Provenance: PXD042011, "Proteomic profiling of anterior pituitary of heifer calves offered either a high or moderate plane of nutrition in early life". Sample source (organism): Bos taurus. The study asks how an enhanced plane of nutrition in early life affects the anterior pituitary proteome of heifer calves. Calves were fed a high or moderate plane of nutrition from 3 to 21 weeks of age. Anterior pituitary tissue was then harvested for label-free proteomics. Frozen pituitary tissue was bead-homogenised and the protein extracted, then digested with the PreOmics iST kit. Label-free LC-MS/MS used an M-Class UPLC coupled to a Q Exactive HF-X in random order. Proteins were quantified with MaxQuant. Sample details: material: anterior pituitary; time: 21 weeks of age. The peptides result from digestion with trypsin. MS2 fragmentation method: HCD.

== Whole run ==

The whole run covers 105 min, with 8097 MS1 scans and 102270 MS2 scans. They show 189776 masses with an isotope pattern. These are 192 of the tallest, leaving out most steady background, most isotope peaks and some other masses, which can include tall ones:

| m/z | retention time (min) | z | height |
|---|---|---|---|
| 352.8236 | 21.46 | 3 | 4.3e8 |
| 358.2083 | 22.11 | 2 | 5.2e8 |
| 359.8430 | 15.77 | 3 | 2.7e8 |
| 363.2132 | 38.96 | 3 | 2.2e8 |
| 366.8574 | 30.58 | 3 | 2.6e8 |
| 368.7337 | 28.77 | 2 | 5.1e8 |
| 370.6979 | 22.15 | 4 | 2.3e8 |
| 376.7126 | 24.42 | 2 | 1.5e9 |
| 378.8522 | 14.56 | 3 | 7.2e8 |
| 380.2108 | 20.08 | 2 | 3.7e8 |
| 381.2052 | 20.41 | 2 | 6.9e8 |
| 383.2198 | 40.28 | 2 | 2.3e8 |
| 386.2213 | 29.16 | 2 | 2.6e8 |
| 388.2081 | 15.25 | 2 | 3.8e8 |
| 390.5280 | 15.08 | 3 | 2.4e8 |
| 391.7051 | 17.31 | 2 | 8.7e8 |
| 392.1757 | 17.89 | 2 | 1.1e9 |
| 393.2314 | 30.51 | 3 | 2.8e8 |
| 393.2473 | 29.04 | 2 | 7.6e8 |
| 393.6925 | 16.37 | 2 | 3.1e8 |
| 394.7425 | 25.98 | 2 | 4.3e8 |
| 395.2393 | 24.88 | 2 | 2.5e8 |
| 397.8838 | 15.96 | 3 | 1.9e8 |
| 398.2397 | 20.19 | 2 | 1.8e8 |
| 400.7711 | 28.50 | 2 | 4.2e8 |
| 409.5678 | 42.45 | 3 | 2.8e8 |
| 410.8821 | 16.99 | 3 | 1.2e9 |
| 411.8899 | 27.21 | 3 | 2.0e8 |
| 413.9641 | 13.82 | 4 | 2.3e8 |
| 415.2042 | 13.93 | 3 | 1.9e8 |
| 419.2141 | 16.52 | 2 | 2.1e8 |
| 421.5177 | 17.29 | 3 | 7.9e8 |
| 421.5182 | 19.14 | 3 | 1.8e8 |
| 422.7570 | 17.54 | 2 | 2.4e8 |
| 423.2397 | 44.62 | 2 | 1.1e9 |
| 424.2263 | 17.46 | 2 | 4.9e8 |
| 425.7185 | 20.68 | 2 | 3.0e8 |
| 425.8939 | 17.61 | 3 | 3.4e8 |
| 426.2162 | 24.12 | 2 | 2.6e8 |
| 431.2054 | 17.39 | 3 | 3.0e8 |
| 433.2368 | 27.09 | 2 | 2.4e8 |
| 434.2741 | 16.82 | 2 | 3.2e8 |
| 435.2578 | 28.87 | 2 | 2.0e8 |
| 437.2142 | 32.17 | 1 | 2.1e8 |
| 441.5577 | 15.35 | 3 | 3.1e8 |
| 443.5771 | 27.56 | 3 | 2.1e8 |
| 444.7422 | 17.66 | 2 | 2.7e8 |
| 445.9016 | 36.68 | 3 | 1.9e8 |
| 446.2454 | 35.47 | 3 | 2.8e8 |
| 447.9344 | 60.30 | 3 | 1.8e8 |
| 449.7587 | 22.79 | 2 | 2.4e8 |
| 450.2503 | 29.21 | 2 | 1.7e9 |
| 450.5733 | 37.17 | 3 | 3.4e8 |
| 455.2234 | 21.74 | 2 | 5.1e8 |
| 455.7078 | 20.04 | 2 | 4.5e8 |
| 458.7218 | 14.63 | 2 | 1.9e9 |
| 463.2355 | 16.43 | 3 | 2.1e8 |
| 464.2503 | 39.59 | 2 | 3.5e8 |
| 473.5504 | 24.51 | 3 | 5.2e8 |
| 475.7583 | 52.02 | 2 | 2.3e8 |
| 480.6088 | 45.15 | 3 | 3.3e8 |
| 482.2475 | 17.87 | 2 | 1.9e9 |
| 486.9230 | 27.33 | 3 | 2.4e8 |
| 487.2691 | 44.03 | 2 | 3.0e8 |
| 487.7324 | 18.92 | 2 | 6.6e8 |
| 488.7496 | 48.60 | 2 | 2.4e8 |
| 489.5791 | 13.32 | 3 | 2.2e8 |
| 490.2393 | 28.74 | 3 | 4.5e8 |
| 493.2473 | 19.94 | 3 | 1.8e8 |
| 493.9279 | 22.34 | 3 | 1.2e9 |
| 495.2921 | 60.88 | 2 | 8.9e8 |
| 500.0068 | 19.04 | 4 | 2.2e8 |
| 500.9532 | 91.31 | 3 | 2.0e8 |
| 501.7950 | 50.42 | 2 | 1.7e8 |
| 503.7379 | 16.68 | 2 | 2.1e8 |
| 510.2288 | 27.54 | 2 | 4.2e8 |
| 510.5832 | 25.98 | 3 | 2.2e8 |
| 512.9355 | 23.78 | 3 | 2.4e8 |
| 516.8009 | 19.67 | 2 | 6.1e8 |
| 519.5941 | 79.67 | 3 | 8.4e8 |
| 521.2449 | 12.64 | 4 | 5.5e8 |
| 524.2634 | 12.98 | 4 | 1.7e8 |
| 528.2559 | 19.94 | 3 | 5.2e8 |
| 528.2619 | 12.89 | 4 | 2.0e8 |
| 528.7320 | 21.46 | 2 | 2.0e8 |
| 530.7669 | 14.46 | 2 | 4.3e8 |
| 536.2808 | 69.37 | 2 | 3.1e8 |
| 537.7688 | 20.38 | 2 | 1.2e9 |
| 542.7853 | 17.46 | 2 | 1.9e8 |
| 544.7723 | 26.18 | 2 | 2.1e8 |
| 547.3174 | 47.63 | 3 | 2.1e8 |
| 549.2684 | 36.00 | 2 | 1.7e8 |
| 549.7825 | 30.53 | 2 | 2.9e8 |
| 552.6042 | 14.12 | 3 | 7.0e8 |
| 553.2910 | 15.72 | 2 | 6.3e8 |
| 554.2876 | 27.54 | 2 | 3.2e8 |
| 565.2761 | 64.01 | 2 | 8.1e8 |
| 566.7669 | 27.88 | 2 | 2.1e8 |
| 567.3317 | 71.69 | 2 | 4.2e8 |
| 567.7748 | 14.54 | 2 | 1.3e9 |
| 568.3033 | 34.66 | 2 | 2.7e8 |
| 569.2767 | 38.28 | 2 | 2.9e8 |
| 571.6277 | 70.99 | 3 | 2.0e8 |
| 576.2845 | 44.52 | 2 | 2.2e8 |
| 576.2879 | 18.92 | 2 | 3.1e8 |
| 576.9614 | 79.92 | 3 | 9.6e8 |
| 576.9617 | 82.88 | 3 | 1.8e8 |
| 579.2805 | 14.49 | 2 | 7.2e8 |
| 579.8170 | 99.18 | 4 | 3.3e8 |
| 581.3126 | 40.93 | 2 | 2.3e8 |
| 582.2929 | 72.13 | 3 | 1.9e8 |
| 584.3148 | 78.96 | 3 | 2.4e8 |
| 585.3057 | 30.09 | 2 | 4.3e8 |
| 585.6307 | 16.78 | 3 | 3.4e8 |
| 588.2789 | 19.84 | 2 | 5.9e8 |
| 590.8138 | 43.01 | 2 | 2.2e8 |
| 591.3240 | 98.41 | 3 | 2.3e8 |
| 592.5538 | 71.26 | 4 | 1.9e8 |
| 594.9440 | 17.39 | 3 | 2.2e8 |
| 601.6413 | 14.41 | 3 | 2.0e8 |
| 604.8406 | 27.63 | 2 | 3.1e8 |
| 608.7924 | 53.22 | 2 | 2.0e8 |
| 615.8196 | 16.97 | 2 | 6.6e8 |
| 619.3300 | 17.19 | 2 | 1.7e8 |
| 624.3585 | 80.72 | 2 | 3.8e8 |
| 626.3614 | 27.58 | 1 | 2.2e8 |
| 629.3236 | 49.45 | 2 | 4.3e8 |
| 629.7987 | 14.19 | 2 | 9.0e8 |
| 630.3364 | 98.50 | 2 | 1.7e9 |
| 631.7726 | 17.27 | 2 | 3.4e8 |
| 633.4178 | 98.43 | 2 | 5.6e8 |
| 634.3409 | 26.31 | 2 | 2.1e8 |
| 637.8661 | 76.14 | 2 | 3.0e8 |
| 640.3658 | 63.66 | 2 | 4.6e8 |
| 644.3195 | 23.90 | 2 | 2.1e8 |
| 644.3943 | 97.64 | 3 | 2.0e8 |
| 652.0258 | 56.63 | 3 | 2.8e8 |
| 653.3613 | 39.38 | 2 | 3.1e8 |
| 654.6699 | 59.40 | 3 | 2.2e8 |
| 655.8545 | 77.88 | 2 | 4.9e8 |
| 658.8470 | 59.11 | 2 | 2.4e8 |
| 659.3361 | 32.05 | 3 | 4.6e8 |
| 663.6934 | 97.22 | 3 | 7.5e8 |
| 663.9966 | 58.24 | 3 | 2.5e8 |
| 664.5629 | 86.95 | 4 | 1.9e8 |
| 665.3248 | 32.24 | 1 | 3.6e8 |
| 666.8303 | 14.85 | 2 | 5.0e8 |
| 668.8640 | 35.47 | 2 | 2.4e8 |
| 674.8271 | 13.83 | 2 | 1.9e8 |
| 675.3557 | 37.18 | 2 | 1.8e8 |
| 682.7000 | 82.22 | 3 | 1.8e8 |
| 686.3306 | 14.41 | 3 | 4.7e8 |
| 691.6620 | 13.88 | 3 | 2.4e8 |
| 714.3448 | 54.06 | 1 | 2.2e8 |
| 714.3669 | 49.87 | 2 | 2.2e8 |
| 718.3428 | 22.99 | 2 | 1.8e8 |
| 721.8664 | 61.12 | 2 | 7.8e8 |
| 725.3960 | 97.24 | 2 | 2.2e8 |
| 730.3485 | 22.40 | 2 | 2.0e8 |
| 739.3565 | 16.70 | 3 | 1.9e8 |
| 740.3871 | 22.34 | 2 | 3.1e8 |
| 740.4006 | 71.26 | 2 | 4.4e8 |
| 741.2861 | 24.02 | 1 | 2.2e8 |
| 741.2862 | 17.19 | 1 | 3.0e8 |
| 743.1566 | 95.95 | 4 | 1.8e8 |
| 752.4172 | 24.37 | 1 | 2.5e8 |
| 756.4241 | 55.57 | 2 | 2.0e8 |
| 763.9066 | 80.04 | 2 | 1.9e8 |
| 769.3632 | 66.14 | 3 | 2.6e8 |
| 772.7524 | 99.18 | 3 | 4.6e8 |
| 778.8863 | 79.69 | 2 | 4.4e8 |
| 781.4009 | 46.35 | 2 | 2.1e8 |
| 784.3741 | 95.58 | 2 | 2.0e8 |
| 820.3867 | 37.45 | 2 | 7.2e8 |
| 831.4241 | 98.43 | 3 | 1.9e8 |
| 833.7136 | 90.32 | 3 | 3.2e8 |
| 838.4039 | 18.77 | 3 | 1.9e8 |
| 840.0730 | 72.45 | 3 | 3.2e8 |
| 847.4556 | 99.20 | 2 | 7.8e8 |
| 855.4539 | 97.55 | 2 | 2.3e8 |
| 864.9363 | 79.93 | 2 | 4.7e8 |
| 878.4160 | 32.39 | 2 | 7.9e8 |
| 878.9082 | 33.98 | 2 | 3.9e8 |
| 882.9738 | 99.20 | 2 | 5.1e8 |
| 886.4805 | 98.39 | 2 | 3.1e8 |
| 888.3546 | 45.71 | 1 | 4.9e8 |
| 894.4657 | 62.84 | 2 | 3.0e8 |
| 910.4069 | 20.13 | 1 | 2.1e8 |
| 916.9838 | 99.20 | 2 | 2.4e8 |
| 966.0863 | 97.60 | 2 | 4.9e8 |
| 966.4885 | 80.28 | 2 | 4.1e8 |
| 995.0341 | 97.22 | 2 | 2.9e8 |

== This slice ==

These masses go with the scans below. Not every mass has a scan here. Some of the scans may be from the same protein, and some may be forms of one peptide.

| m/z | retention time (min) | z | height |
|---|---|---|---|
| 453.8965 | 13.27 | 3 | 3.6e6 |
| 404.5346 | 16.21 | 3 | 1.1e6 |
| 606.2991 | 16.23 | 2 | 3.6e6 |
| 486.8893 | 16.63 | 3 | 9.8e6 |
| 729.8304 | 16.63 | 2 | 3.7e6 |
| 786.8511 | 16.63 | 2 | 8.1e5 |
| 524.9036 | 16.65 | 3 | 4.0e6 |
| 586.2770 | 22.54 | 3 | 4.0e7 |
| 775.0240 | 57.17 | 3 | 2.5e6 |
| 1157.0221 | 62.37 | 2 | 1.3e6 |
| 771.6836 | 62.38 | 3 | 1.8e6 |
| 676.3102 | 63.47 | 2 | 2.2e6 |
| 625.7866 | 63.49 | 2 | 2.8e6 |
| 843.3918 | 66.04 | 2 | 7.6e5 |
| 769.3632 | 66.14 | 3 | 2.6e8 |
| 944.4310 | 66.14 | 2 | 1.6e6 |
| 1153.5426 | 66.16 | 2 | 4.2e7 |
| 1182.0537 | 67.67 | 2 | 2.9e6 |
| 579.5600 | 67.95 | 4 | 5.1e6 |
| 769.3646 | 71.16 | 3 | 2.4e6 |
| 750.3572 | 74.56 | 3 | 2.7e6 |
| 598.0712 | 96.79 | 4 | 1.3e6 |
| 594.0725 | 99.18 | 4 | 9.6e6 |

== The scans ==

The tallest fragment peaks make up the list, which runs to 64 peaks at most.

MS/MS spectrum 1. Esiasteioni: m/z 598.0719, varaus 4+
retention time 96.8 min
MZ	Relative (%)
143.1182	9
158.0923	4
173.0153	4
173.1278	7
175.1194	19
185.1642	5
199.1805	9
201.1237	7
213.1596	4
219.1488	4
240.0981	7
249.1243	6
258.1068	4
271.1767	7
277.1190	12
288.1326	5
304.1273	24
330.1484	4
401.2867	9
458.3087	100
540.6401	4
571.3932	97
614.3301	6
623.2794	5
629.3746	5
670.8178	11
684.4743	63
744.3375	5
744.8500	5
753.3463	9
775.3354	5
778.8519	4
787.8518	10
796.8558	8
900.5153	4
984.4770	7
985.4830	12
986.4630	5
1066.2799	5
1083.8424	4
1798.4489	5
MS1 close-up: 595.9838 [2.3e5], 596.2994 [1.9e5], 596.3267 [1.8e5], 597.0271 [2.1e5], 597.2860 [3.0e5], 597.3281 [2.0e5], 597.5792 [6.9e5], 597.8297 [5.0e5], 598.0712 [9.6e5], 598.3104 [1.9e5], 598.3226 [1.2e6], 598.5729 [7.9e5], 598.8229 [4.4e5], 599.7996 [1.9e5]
Peak annotations: 175.1194 y1, 401.2867 y3, 458.3087 y4, 571.3932 y5, 684.4743 y6, 258.1068 b2, 623.2794 b10²⁺, 753.3463 b12²⁺, 796.8558 b13²⁺, 158.0923 y1-NH3, 271.1767 y2-NH3, 240.0981 b2-H2O, 670.8178 b11-H2O²⁺, 744.3375 b12-H2O²⁺, 787.8518 b13-H2O²⁺, 173.1278 int(SL-CO), 185.1642 int(VL-CO), 201.1237 int(SL), 213.1596 int(VL)
Top candidate: EQAQQTHH[+57.0215]EVLM[+15.9949]SLILGLLR (long shot, 15%); or EQAQQTH[+57.0215]HEVLM[+15.9949]SLILGLLR (long shot, 15%); or other (likely, 70%)
Source protein: Prolactin (PRL, P01239), if the peptide is right

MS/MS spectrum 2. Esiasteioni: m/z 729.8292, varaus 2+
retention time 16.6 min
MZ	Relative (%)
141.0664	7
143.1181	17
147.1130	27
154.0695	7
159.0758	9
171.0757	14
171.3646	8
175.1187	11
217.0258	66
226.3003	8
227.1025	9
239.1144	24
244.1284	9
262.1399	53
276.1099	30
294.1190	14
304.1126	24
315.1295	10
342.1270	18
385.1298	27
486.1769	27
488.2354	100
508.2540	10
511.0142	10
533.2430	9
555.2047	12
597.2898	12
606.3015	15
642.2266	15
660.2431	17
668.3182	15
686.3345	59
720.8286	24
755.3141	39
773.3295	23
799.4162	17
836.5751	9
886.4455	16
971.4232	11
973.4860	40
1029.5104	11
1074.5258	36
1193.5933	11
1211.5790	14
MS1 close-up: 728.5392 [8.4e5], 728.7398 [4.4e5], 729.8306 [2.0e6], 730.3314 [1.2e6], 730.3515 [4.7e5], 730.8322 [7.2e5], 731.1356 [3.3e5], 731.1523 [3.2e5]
Peak annotations: 147.1130 y1, 262.1399 y2, 488.2354 y4, 686.3345 y6, 799.4162 y7, 886.4455 y8, 973.4860 y9, 1074.5258 y10, 1211.5790 y11, 606.3015 y11²⁺, 385.1298 b3, 486.1769 b4, 660.2431 b6, 773.3295 b7, 971.4232 b9, 244.1284 y2-H2O, 668.3182 y6-H2O, 1193.5933 y11-H2O, 597.2898 y11-H2O²⁺, 555.2047 b5-H2O, 642.2266 b6-H2O, 755.3141 b7-H2O, 720.8286 parent-H2O²⁺, 227.1025 int(PE), 239.1144 int(HT), 342.1270 int(PED)
Top candidate: SC[+57.0215]HTSSLPTPEDK (near certain, 99%)
Source protein: Prolactin (PRL, P01239)

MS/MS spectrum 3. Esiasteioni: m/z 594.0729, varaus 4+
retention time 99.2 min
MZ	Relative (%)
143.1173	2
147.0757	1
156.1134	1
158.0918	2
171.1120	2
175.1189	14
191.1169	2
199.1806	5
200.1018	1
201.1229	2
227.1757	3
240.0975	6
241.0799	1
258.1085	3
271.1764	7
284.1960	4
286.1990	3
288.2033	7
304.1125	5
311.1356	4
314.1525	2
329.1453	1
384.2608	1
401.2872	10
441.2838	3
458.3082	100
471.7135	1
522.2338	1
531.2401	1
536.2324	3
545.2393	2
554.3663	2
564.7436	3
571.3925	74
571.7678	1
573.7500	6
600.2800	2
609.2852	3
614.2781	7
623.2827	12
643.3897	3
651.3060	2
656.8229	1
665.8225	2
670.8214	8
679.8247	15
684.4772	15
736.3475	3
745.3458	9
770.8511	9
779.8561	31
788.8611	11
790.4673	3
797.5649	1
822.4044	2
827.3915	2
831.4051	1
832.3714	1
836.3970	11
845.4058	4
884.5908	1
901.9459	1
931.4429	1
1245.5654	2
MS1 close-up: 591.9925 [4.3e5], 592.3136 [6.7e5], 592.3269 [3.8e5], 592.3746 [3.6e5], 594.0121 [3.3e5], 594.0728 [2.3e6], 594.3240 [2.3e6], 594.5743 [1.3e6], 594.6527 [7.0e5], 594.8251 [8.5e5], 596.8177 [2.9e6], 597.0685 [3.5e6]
Peak annotations: 175.1189 y1, 288.2033 y2, 401.2872 y3, 458.3082 y4, 571.3925 y5, 286.1990 y5²⁺, 684.4772 y6, 797.5649 y7, 884.5908 y8, 258.1085 b2, 329.1453 b3, 573.7500 b9²⁺, 1245.5654 b10, 623.2827 b10²⁺, 679.8247 b11²⁺, 745.3458 b12²⁺, 788.8611 b13²⁺, 845.4058 b14²⁺, 901.9459 b15²⁺, 158.0918 y1-NH3, 271.1764 y2-NH3, 384.2608 y3-NH3, 441.2838 y4-NH3, 554.3663 y5-NH3, 240.0975 b2-H2O, 241.0799 b2-NH3, 311.1356 b3-H2O, 564.7436 b9-H2O²⁺, 614.2781 b10-H2O²⁺, 670.8214 b11-H2O²⁺, 736.3475 b12-H2O²⁺, 779.8561 b13-H2O²⁺, 836.3970 b14-H2O²⁺, 143.1173 int(LG-CO), 171.1120 int(LG), 199.1806 int(LI-CO), 200.1018 int(QA), 201.1229 int(SL), 227.1757 int(LI), 284.1960 int(ILG)
Top candidate: EQAQQTHH[+57.0215]EVLMSLILGLLR (long shot, 35%); or EQAQQTH[+57.0215]HEVLMSLILGLLR (long shot, 30%); or EQAQQTHHE[+57.0215]VLMSLILGLLR (long shot, 5%); or other (long shot, 30%)
Source protein: Prolactin (PRL, P01239), if the peptide is right

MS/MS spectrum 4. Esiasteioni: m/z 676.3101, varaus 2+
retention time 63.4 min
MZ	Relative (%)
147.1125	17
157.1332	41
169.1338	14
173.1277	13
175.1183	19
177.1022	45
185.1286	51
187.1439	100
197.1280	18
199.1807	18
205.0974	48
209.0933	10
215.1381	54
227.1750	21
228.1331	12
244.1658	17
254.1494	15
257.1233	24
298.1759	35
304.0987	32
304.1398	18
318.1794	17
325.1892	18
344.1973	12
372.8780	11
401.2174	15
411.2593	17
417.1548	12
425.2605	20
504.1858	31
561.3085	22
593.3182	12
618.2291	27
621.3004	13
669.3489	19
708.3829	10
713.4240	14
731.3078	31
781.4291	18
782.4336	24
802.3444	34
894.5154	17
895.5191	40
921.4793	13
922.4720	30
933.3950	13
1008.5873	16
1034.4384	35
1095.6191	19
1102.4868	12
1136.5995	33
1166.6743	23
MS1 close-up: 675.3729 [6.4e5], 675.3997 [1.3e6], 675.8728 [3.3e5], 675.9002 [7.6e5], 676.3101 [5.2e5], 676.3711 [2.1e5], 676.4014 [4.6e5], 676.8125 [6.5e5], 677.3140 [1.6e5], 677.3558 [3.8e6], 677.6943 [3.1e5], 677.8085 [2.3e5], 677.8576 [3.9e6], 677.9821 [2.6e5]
Peak annotations: 257.1233 y2, 417.1548 y3, 504.1858 y4, 618.2291 y5, 731.3078 y6, 802.3444 y7, 933.3950 y8, 1034.4384 y9, 205.0974 b2, 318.1794 b3, 621.3004 b6, 401.2174 b4-H2O, 177.1022 a2
Top candidate: GFITMALNSC[+57.0215]HT (near certain, 99%)
Source protein: Prolactin (PRL, P01239)

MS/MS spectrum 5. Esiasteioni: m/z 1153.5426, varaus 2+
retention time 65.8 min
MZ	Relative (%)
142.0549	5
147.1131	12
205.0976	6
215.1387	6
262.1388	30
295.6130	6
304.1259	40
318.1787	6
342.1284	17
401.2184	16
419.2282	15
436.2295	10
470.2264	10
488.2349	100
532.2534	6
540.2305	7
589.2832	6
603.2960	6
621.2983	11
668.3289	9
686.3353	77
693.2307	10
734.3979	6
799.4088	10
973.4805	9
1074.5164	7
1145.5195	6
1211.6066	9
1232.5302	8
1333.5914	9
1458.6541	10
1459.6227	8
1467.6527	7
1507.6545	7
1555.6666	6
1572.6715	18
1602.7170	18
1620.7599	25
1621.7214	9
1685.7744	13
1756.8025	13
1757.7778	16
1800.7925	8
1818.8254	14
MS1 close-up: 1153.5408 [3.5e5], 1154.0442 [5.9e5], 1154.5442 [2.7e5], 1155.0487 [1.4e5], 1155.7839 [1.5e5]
Compared with scan 2, this peptide measures about 847.43 Da heavier. Shared peaks include scan 2's y1, y2, y4, y6, y7, y9 and y10. Moved by the same mass: scan 2's b4 to 1333.5914 (b12 here), b6 to 1507.6545 (b14 here), b7 to 1620.7599 (b15 here), b9 to 1818.8254 (b17 here).
Peak annotations: 147.1131 y1, 262.1388 y2, 488.2349 y4, 589.2832 y5, 686.3353 y6, 799.4088 y7, 973.4805 y9, 1074.5164 y10, 1211.6066 y11, 1458.6541 y13, 1572.6715 y14, 1685.7744 y15, 1756.8025 y16, 205.0976 b2, 318.1787 b3, 419.2282 b4, 621.2983 b6, 734.3979 b7, 1333.5914 b12, 1507.6545 b14, 1620.7599 b15, 1818.8254 b17, 470.2264 y4-H2O, 668.3289 y6-H2O, 1555.6666 y14-NH3, 401.2184 b4-H2O, 532.2534 b5-H2O, 603.2960 b6-H2O, 1602.7170 b15-H2O, 215.1387 int(IT), 342.1284 int(PED), 540.2305 int(PTPED)
Top candidate: GFITMALNSC[+57.0215]HTSSLPTPEDK (near certain, 99%)
Source protein: Prolactin (PRL, P01239)

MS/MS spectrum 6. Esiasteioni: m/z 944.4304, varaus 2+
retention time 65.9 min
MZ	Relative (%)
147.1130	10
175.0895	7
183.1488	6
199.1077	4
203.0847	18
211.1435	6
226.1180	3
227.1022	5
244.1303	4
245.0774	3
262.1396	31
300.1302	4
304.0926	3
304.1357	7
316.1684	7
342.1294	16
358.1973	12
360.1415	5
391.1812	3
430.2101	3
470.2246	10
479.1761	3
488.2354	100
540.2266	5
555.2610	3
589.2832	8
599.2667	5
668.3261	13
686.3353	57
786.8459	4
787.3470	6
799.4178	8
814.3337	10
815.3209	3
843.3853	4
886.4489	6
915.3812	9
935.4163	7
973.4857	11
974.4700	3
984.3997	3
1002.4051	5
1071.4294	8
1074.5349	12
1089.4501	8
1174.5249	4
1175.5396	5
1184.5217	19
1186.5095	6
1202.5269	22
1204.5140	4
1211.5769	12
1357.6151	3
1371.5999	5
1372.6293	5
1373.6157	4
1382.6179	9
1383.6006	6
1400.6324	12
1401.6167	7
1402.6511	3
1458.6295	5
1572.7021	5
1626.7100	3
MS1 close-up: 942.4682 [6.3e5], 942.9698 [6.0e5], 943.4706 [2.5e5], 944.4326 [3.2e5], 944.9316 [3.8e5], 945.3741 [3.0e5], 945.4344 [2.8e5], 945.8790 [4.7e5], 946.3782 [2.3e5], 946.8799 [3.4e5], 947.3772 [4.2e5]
Against scan 5, the neutral mass is about 418.22 Da lighter. The peaks in common include that scan's y4, y5, y6, y7, y9, y10, y13 and y14. Shifted by that mass: that scan's b7 to 316.1684 (b3 here), b12 to 915.3812 (b8 here), b14 to 1089.4501 (b10 here), b15 to 1202.5269 (b11 here).
Peak annotations: 147.1130 y1, 262.1396 y2, 391.1812 y3, 488.2354 y4, 589.2832 y5, 686.3353 y6, 799.4178 y7, 886.4489 y8, 973.4857 y9, 1074.5349 y10, 1211.5769 y11, 1371.5999 y12, 1458.6295 y13, 1572.7021 y14, 786.8459 y14²⁺, 843.3853 y15²⁺, 203.0847 b2, 316.1684 b3, 430.2101 b4, 814.3337 b7, 915.3812 b8, 1002.4051 b9, 1089.4501 b10, 1202.5269 b11, 1400.6324 b13, 1626.7100 b15, 244.1303 y2-H2O, 470.2246 y4-H2O, 668.3261 y6-H2O, 984.3997 b9-H2O, 1071.4294 b10-H2O, 1184.5217 b11-H2O, 1382.6179 b13-H2O, 1383.6006 b13-NH3, 175.0895 a2, 1174.5249 a11, 1372.6293 a13, 935.4163 parent-H2O²⁺, 183.1488 int(LP-CO), 199.1077 int(PT), 211.1435 int(LP), 227.1022 int(PE), 245.0774 int(ED), 342.1294 int(PED), 540.2266 int(PTPED), 787.3470 y14²⁺ iso1
Top candidate: MALNSC[+57.0215]HTSSLPTPEDK (near certain, 99%)
Source protein: Prolactin (PRL, P01239)

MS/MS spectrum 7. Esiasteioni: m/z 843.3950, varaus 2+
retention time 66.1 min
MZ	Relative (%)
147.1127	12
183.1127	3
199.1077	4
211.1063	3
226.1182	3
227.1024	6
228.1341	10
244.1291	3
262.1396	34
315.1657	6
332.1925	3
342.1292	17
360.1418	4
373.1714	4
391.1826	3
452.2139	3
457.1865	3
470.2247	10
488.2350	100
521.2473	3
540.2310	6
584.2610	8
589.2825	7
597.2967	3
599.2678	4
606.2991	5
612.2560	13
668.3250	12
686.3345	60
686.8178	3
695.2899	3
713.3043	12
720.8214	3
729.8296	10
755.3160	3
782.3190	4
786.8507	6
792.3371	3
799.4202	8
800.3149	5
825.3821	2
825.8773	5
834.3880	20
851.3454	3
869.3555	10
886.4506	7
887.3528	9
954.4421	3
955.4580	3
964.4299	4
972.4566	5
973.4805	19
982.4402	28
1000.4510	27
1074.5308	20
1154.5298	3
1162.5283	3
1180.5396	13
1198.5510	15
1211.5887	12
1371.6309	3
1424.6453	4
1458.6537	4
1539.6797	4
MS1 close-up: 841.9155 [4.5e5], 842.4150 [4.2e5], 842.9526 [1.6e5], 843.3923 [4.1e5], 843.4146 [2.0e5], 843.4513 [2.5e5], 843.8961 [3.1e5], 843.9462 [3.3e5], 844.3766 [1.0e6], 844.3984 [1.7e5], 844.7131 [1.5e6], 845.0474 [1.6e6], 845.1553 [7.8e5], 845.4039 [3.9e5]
Compared with scan 6, the neutral mass is about 202.07 Da lighter. Shared peaks include scan 6's y6, y7, y8, y9, y10, y11, y13 and y14²⁺. Shifted by that mass: that scan's b4 to 228.1341 (b2 here), b7 to 612.2560 (b5 here), b8 to 713.3043 (b6 here), b11 to 1000.4510 (b9 here), b13 to 1198.5510 (b11 here).
Peak annotations: 147.1127 y1, 262.1396 y2, 391.1826 y3, 488.2350 y4, 589.2825 y5, 686.3345 y6, 799.4202 y7, 886.4506 y8, 973.4805 y9, 1074.5308 y10, 1211.5887 y11, 606.2991 y11²⁺, 1371.6309 y12, 1458.6537 y13, 729.8296 y13²⁺, 786.8507 y14²⁺, 228.1341 b2, 315.1657 b3, 612.2560 b5, 713.3043 b6, 1000.4510 b9, 1198.5510 b11, 1424.6453 b13, 1539.6797 b14, 244.1291 y2-H2O, 373.1714 y3-H2O, 470.2247 y4-H2O, 668.3250 y6-H2O, 597.2967 y11-H2O²⁺, 720.8214 y13-H2O²⁺, 211.1063 b2-NH3, 457.1865 b4-H2O, 695.2899 b6-H2O, 782.3190 b7-H2O, 869.3555 b8-H2O, 982.4402 b9-H2O, 1180.5396 b11-H2O, 584.2610 a5, 972.4566 a9, 834.3880 parent-H2O²⁺, 199.1077 int(PT), 227.1024 int(PE), 342.1292 int(PED), 540.2310 int(PTPED)
Top candidate: LNSC[+57.0215]HTSSLPTPEDK (near certain, 99%)
Source protein: Prolactin (PRL, P01239)

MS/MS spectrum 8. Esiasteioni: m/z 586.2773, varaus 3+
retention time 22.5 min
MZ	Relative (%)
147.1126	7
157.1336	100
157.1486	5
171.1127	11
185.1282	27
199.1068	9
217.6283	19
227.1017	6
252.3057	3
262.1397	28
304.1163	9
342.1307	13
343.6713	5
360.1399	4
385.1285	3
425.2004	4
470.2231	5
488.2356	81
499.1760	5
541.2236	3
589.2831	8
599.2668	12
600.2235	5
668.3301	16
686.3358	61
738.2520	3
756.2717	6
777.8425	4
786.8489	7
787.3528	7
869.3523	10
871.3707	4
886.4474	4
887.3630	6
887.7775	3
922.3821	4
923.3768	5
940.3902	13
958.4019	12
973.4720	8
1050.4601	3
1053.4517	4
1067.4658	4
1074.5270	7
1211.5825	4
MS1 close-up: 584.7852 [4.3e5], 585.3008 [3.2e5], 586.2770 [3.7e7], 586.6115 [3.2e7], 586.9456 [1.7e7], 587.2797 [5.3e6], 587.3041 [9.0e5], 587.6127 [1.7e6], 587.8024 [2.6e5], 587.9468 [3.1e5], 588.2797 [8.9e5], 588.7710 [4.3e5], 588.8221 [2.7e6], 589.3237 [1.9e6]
Against scan 7, the neutral mass is about 71.03 Da heavier. The peaks in common include scan 7's y4, y5, y6, y8, y9, y10, y11 and y14²⁺.
Peak annotations: 147.1126 y1, 262.1397 y2, 488.2356 y4, 589.2831 y5, 686.3358 y6, 343.6713 y6²⁺, 886.4474 y8, 973.4720 y9, 1074.5270 y10, 1211.5825 y11, 786.8489 y14²⁺, 185.1282 b2, 871.3707 b8, 958.4019 b9, 470.2231 y4-H2O, 668.3301 y6-H2O, 777.8425 y14-H2O²⁺, 940.3902 b9-H2O, 157.1336 a2, 171.1127 int(PT-CO), 199.1068 int(PT), 227.1017 int(PE), 342.1307 int(PED), 385.1285 int(SC[+57.0215]H), 425.2004 int(PTPE), 787.3528 y14²⁺ iso1
Top candidate: ALNSC[+57.0215]HTSSLPTPEDK (near certain, 99%)
Source protein: Prolactin (PRL, P01239)

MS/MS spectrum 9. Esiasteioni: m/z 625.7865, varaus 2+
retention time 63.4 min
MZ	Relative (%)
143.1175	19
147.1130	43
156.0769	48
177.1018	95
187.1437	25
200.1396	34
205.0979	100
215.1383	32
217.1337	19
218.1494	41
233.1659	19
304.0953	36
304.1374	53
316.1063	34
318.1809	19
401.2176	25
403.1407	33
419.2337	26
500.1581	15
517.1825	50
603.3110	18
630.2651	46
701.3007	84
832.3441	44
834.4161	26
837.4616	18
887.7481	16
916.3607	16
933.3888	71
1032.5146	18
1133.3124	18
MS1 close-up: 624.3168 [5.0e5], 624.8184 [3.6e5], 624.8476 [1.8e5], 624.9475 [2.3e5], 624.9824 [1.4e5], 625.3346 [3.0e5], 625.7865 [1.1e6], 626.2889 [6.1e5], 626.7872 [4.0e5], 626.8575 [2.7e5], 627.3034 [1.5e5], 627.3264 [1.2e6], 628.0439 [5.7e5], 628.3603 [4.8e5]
Compared with scan 4, this peptide measures about 101.05 Da lighter. The two peak together, so the shorter may have broken off the longer in the ion source. Shared peaks include scan 4's b2 and b3. Shifted by that mass: that scan's y2 to 156.0769 (y1 here), y3 to 316.1063 (y2 here), y4 to 403.1407 (y3 here), y5 to 517.1825 (y4 here), y6 to 630.2651 (y5 here).
Peak annotations: 156.0769 y1, 316.1063 y2, 403.1407 y3, 517.1825 y4, 630.2651 y5, 701.3007 y6, 832.3441 y7, 933.3888 y8, 205.0979 b2, 318.1809 b3, 419.2337 b4, 500.1581 y4-NH3, 916.3607 y8-NH3, 401.2176 b4-H2O, 177.1018 a2, 187.1437 int(IT-CO), 215.1383 int(IT)
Top candidate: GFITMALNSC[+57.0215]H (near certain, 99%)
Source protein: Prolactin (PRL, P01239)

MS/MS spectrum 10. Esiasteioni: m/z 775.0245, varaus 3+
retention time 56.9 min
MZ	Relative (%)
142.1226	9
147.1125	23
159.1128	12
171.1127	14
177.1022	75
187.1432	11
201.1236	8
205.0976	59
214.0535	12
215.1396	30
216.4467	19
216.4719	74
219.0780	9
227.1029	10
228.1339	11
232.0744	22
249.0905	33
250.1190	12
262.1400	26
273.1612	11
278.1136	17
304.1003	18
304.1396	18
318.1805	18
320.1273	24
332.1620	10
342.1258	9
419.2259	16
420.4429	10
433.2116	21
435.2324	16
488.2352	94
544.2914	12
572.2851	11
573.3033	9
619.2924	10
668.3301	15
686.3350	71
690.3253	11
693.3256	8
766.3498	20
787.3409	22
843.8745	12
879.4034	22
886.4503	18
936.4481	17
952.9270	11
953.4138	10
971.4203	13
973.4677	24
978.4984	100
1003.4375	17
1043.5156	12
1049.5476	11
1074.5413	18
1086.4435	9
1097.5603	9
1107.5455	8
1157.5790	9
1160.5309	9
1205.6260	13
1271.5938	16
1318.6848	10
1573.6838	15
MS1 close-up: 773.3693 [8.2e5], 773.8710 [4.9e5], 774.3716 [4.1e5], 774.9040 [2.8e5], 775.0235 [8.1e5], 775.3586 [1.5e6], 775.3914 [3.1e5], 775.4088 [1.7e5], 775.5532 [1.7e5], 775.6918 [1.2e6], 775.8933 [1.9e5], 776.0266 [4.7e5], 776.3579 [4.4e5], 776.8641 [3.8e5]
Relative to scan 5, the neutral mass is about 16.98 Da heavier. The peaks in common include that scan's b2, b3, b4, y1, y2, y4, y6 and y9.
Peak annotations: 147.1125 y1, 262.1400 y2, 488.2352 y4, 686.3350 y6, 886.4503 y8, 973.4677 y9, 1074.5413 y10, 1573.6838 y14, 787.3409 y14²⁺, 843.8745 y15²⁺, 879.4034 y16²⁺, 952.9270 y17²⁺, 1003.4375 y18²⁺, 205.0976 b2, 318.1805 b3, 419.2259 b4, 668.3301 y6-H2O, 573.3033 b6-CH4SO, 619.2924 b6-H2O, 177.1022 a2, 187.1432 int(IT-CO), 201.1236 int(SL), 215.1396 int(IT), 219.0780 int(M[+15.9949]A), 227.1029 int(PE), 249.0905 int(TM[+15.9949]), 320.1273 int(TM[+15.9949]A), 332.1620 int(M[+15.9949]AL), 433.2116 int(ITM[+15.9949]A)
Top candidate: GFITM[+15.9949]ALN[+0.9840]SC[+57.0215]HTSSLPTPEDK (very likely, 95%)
Source protein: Prolactin (PRL, P01239)

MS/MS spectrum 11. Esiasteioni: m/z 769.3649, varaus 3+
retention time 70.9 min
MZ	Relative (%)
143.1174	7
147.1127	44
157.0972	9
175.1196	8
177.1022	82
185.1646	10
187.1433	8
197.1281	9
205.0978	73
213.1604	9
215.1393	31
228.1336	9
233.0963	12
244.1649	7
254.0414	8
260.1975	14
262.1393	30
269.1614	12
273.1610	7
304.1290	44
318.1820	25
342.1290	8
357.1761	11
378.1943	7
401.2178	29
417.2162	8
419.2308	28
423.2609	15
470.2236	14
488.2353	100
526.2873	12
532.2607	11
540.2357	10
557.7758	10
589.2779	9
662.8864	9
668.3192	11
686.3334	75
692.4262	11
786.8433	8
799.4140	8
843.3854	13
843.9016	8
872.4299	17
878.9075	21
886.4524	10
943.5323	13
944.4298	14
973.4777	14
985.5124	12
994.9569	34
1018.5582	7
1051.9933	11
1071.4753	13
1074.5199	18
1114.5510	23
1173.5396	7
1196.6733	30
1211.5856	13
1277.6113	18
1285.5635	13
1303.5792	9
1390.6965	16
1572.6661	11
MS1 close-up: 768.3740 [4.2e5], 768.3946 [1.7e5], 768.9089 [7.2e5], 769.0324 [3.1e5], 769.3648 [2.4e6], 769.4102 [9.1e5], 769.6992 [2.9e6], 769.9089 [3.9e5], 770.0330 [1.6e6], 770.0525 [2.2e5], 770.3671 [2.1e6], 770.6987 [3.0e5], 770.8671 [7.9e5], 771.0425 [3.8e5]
Same neutral mass as scan 5, at another charge, but 5 min later. The peaks in common include scan 5's y4, y5, y6, y7, y9, y10, y11 and y14.
Peak annotations: 147.1127 y1, 262.1393 y2, 488.2353 y4, 589.2779 y5, 686.3334 y6, 799.4140 y7, 886.4524 y8, 973.4777 y9, 1074.5199 y10, 1211.5856 y11, 1572.6661 y14, 786.8433 y14²⁺, 843.3854 y15²⁺, 878.9075 y16²⁺, 944.4298 y17²⁺, 994.9569 y18²⁺, 205.0978 b2, 318.1820 b3, 419.2308 b4, 470.2236 y4-H2O, 668.3192 y6-H2O, 401.2178 b4-H2O, 532.2607 b5-H2O, 1071.4753 b20-H2O²⁺, 177.1022 a2, 187.1433 int(IT-CO), 197.1281 int(IT-H2O), 215.1393 int(IT), 228.1336 int(LN), 233.0963 int(TM), 304.1290 int(TMA), 342.1290 int(PED), 417.2162 int(ITMA)
Top candidate: GFITMALNSC[+57.0215]HTSSLPTPEDK (near certain, 99%)
Source protein: Prolactin (PRL, P01239)

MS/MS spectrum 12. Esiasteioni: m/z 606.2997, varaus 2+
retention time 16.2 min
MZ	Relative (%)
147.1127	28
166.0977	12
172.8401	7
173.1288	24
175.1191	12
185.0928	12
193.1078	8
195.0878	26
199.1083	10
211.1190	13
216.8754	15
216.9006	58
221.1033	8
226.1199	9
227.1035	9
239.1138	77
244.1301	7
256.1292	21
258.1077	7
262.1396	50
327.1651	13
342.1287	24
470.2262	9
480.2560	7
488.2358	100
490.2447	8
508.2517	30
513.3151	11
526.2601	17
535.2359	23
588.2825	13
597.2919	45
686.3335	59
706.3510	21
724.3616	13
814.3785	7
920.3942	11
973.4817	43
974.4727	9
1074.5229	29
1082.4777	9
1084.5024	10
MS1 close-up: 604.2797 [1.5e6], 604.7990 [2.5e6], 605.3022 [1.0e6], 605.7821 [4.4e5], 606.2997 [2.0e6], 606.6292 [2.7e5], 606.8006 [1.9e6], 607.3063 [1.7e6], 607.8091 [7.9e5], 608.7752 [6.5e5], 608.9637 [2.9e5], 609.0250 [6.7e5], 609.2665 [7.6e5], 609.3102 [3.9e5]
Compared with scan 2, the neutral mass is about 247.06 Da lighter. Recurring here: that scan's y1, y2, y4, y6, y9 and y10. Shifted by that mass: that scan's b4 to 239.1138 (b2 here), b7 to 526.2601 (b5 here), b9 to 724.3616 (b7 here).
Peak annotations: 147.1127 y1, 262.1396 y2, 488.2358 y4, 686.3335 y6, 973.4817 y9, 1074.5229 y10, 239.1138 b2, 526.2601 b5, 724.3616 b7, 244.1301 y2-H2O, 470.2262 y4-H2O, 221.1033 b2-H2O, 508.2517 b5-H2O, 706.3510 b7-H2O, 211.1190 a2, 597.2919 parent-H2O²⁺, 199.1083 int(PT), 227.1035 int(PE), 342.1287 int(PED)
Top candidate: HTSSLPTPEDK (near certain, 99%)
Source protein: Prolactin (PRL, P01239)

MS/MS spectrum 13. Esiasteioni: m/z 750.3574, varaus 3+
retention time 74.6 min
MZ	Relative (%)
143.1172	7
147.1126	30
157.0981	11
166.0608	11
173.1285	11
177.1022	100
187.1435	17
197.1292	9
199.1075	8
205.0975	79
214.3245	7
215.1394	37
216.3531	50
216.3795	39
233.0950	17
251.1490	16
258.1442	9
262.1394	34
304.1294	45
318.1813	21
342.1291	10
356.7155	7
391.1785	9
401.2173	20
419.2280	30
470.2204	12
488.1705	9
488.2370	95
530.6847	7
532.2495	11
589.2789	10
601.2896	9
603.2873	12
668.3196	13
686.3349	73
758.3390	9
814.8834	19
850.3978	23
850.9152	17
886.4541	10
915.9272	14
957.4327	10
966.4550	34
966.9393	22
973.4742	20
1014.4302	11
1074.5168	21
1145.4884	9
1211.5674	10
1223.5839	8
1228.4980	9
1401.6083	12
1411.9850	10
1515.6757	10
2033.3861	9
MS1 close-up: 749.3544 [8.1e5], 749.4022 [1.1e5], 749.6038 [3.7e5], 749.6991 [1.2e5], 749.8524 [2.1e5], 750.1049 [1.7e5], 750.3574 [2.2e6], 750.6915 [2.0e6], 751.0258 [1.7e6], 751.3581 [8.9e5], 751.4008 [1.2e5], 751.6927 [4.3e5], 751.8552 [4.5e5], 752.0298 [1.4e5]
Against scan 5, the neutral mass is about 57.02 Da lighter. Shared peaks include scan 5's b4, y1, y2, y4, y5, y6, y9 and y10. Shifted by that mass: that scan's y13 to 1401.6083, y14 to 1515.6757.
Peak annotations: 147.1126 y1, 262.1394 y2, 391.1785 y3, 488.2370 y4, 589.2789 y5, 686.3349 y6, 886.4541 y8, 973.4742 y9, 1074.5168 y10, 1211.5674 y11, 1401.6083 y13, 1515.6757 y14, 758.3390 y14²⁺, 814.8834 y15²⁺, 850.3978 y16²⁺, 915.9272 y17²⁺, 966.4550 y18²⁺, 205.0975 b2, 318.1813 b3, 419.2280 b4, 470.2204 y4-H2O, 668.3196 y6-H2O, 957.4327 y18-H2O²⁺, 401.2173 b4-H2O, 532.2495 b5-H2O, 603.2873 b6-H2O, 177.1022 a2, 187.1435 int(IT-CO), 197.1292 int(IT-H2O), 199.1075 int(PT), 215.1394 int(IT), 233.0950 int(TM), 304.1294 int(TMA), 342.1291 int(PED)
Top candidate: GFITMALNSCHTSSLPTPEDK (near certain, 99%)
Source protein: Prolactin (PRL, P01239)

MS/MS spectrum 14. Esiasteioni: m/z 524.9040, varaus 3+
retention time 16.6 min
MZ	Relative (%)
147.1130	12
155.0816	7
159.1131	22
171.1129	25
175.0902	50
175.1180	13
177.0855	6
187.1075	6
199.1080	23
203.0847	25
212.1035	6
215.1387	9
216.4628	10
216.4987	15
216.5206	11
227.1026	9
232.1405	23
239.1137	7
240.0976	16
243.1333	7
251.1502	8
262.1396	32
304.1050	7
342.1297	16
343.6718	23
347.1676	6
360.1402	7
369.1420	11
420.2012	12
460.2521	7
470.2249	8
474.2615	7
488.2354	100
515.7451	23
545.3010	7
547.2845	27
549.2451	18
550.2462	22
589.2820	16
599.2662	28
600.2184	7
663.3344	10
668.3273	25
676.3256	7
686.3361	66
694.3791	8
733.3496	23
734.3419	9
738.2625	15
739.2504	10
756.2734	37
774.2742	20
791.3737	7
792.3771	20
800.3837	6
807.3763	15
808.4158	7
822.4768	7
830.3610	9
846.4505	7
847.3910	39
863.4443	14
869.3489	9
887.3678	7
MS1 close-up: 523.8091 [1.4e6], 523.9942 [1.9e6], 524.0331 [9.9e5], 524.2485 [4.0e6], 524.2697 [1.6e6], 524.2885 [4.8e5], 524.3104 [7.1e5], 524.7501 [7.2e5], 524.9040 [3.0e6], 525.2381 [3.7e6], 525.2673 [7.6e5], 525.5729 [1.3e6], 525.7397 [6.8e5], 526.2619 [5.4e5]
Against scan 7, the neutral mass is about 113.09 Da lighter. The peaks in common include scan 7's y1, y2, y4, y5 and y6. Moved by the same mass: scan 7's b6 to 600.2184 (b5 here), b9 to 887.3678 (b8 here).
Peak annotations: 147.1130 y1, 262.1396 y2, 488.2354 y4, 589.2820 y5, 686.3361 y6, 343.6718 y6²⁺, 600.2184 b5, 887.3678 b8, 470.2249 y4-H2O, 668.3273 y6-H2O, 756.2734 b7-H2O, 869.3489 b8-H2O, 342.1297 int(PED)
Top candidate: NSC[+57.0215]HTSSLPTPEDK (near certain, 99%)
Source protein: Prolactin (PRL, P01239)

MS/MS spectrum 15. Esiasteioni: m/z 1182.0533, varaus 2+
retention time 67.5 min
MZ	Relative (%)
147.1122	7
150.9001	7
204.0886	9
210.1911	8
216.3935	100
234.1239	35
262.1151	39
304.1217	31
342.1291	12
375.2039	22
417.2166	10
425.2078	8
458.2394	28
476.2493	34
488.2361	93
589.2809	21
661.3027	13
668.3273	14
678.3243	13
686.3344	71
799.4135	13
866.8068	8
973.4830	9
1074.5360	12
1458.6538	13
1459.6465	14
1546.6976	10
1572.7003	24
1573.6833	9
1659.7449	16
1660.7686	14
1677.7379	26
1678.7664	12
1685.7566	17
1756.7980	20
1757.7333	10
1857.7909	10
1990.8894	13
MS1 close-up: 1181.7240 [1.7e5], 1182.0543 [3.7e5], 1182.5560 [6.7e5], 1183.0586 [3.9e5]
Against scan 11, the neutral mass is about 57.02 Da heavier. The peaks in common include scan 11's y1, y4, y5, y6, y7, y9, y10 and y14. Moved by the same mass: that scan's b2 to 262.1151, b3 to 375.2039, b4 to 476.2493.
Peak annotations: 147.1122 y1, 488.2361 y4, 589.2809 y5, 686.3344 y6, 799.4135 y7, 973.4830 y9, 1074.5360 y10, 1458.6538 y13, 1572.7003 y14, 1685.7566 y15, 1756.7980 y16, 262.1151 b2, 375.2039 b3, 476.2493 b4, 678.3243 b6, 668.3273 y6-H2O, 458.2394 b4-H2O, 1459.6465 b13-H2O, 1546.6976 b14-H2O, 1659.7449 b15-H2O, 1660.7686 b15-NH3, 234.1239 a2, 342.1291 int(PED), 417.2166 int(ITMA)
Top candidate: [+57.0215]-GFITMALNSC[+57.0215]HTSSLPTPEDK (likely, 65%); or other (long shot, 35%)
Source protein: Prolactin (PRL, P01239), if the peptide is right

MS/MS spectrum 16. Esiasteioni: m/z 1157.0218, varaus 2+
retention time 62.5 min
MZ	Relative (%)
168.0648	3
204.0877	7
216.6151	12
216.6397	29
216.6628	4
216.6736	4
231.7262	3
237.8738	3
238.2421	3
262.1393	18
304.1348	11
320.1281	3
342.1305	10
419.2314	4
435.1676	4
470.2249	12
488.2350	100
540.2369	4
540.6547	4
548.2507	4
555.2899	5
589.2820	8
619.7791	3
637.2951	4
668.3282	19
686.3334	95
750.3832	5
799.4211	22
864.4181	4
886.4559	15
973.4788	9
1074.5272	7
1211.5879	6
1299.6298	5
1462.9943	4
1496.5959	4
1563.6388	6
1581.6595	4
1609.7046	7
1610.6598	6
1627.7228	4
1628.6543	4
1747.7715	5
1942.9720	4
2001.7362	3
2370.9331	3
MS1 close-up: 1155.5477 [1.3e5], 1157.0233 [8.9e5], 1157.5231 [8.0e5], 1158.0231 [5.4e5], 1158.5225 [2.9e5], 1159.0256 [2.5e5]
Compared with scan 11, this peptide measures about 6.96 Da heavier. Recurring here: that scan's y4, y5, y6, y7, y8, y9, y10 and y11.
Peak annotations: 262.1393 y2, 488.2350 y4, 589.2820 y5, 686.3334 y6, 799.4211 y7, 886.4559 y8, 973.4788 y9, 1074.5272 y10, 1211.5879 y11, 1563.6388 y14, 1747.7715 y16, 419.2314 b4, 637.2951 b6, 750.3832 b7, 864.4181 b8, 1627.7228 b15, 470.2249 y4-H2O, 668.3282 y6-H2O, 548.2507 b5-H2O, 1496.5959 b14-H2O, 1609.7046 b15-H2O, 1610.6598 b15-NH3, 320.1281 int(TM[+15.9949]A), 342.1305 int(PED)
Top candidate: GFITM[+15.9949]ALNSC[+47.9847]HTSSLPTPEDK (very likely, 85%); or other (long shot, 15%)
Source protein: Prolactin (PRL, P01239)

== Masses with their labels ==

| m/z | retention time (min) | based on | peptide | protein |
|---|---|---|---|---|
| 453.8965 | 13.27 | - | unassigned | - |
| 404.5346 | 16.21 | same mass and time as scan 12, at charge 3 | HTSSLPTPEDK | PRL |
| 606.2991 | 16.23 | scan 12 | HTSSLPTPEDK | PRL |
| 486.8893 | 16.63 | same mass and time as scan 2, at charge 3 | SC[+57.0215]HTSSLPTPEDK | PRL |
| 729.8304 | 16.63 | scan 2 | SC[+57.0215]HTSSLPTPEDK | PRL |
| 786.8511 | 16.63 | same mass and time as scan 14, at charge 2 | NSC[+57.0215]HTSSLPTPEDK | PRL |
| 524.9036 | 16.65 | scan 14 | NSC[+57.0215]HTSSLPTPEDK | PRL |
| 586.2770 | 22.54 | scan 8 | ALNSC[+57.0215]HTSSLPTPEDK | PRL |
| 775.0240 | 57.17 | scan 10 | GFITM[+15.9949]ALN[+0.9840]SC[+57.0215]HTSSLPTPEDK | PRL |
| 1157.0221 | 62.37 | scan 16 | GFITM[+15.9949]ALNSC[+47.9847]HTSSLPTPEDK | PRL |
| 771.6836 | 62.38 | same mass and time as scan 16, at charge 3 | GFITM[+15.9949]ALNSC[+47.9847]HTSSLPTPEDK | PRL |
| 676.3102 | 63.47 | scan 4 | GFITMALNSC[+57.0215]HT | PRL |
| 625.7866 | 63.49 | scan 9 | GFITMALNSC[+57.0215]H | PRL |
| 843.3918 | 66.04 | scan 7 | LNSC[+57.0215]HTSSLPTPEDK | PRL |
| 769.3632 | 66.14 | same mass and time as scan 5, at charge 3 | GFITMALNSC[+57.0215]HTSSLPTPEDK | PRL |
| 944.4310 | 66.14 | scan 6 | MALNSC[+57.0215]HTSSLPTPEDK | PRL |
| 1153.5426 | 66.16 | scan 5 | GFITMALNSC[+57.0215]HTSSLPTPEDK | PRL |
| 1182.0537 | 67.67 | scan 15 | [+57.0215]-GFITMALNSC[+57.0215]HTSSLPTPEDK (uncertain) | PRL, if the peptide is right |
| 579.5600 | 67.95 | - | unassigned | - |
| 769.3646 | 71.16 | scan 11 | GFITMALNSC[+57.0215]HTSSLPTPEDK | PRL |
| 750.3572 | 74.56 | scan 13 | GFITMALNSCHTSSLPTPEDK | PRL |
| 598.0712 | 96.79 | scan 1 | EQAQQTHH[+57.0215]EVLM[+15.9949]SLILGLLR (only a guess) | PRL, if the peptide is right |
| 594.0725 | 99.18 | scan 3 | EQAQQTHH[+57.0215]EVLMSLILGLLR (only a guess) | PRL, if the peptide is right |

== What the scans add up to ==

- Scans 2, 4, 5, 6, 7, 8, 9, 10, 11, 12, 13, 14 and 16: 9 peptides of Prolactin (PRL, P01239). These scans cover residues 79-99 of its 229 residues. Scans 1, 3 and 15 may belong here too.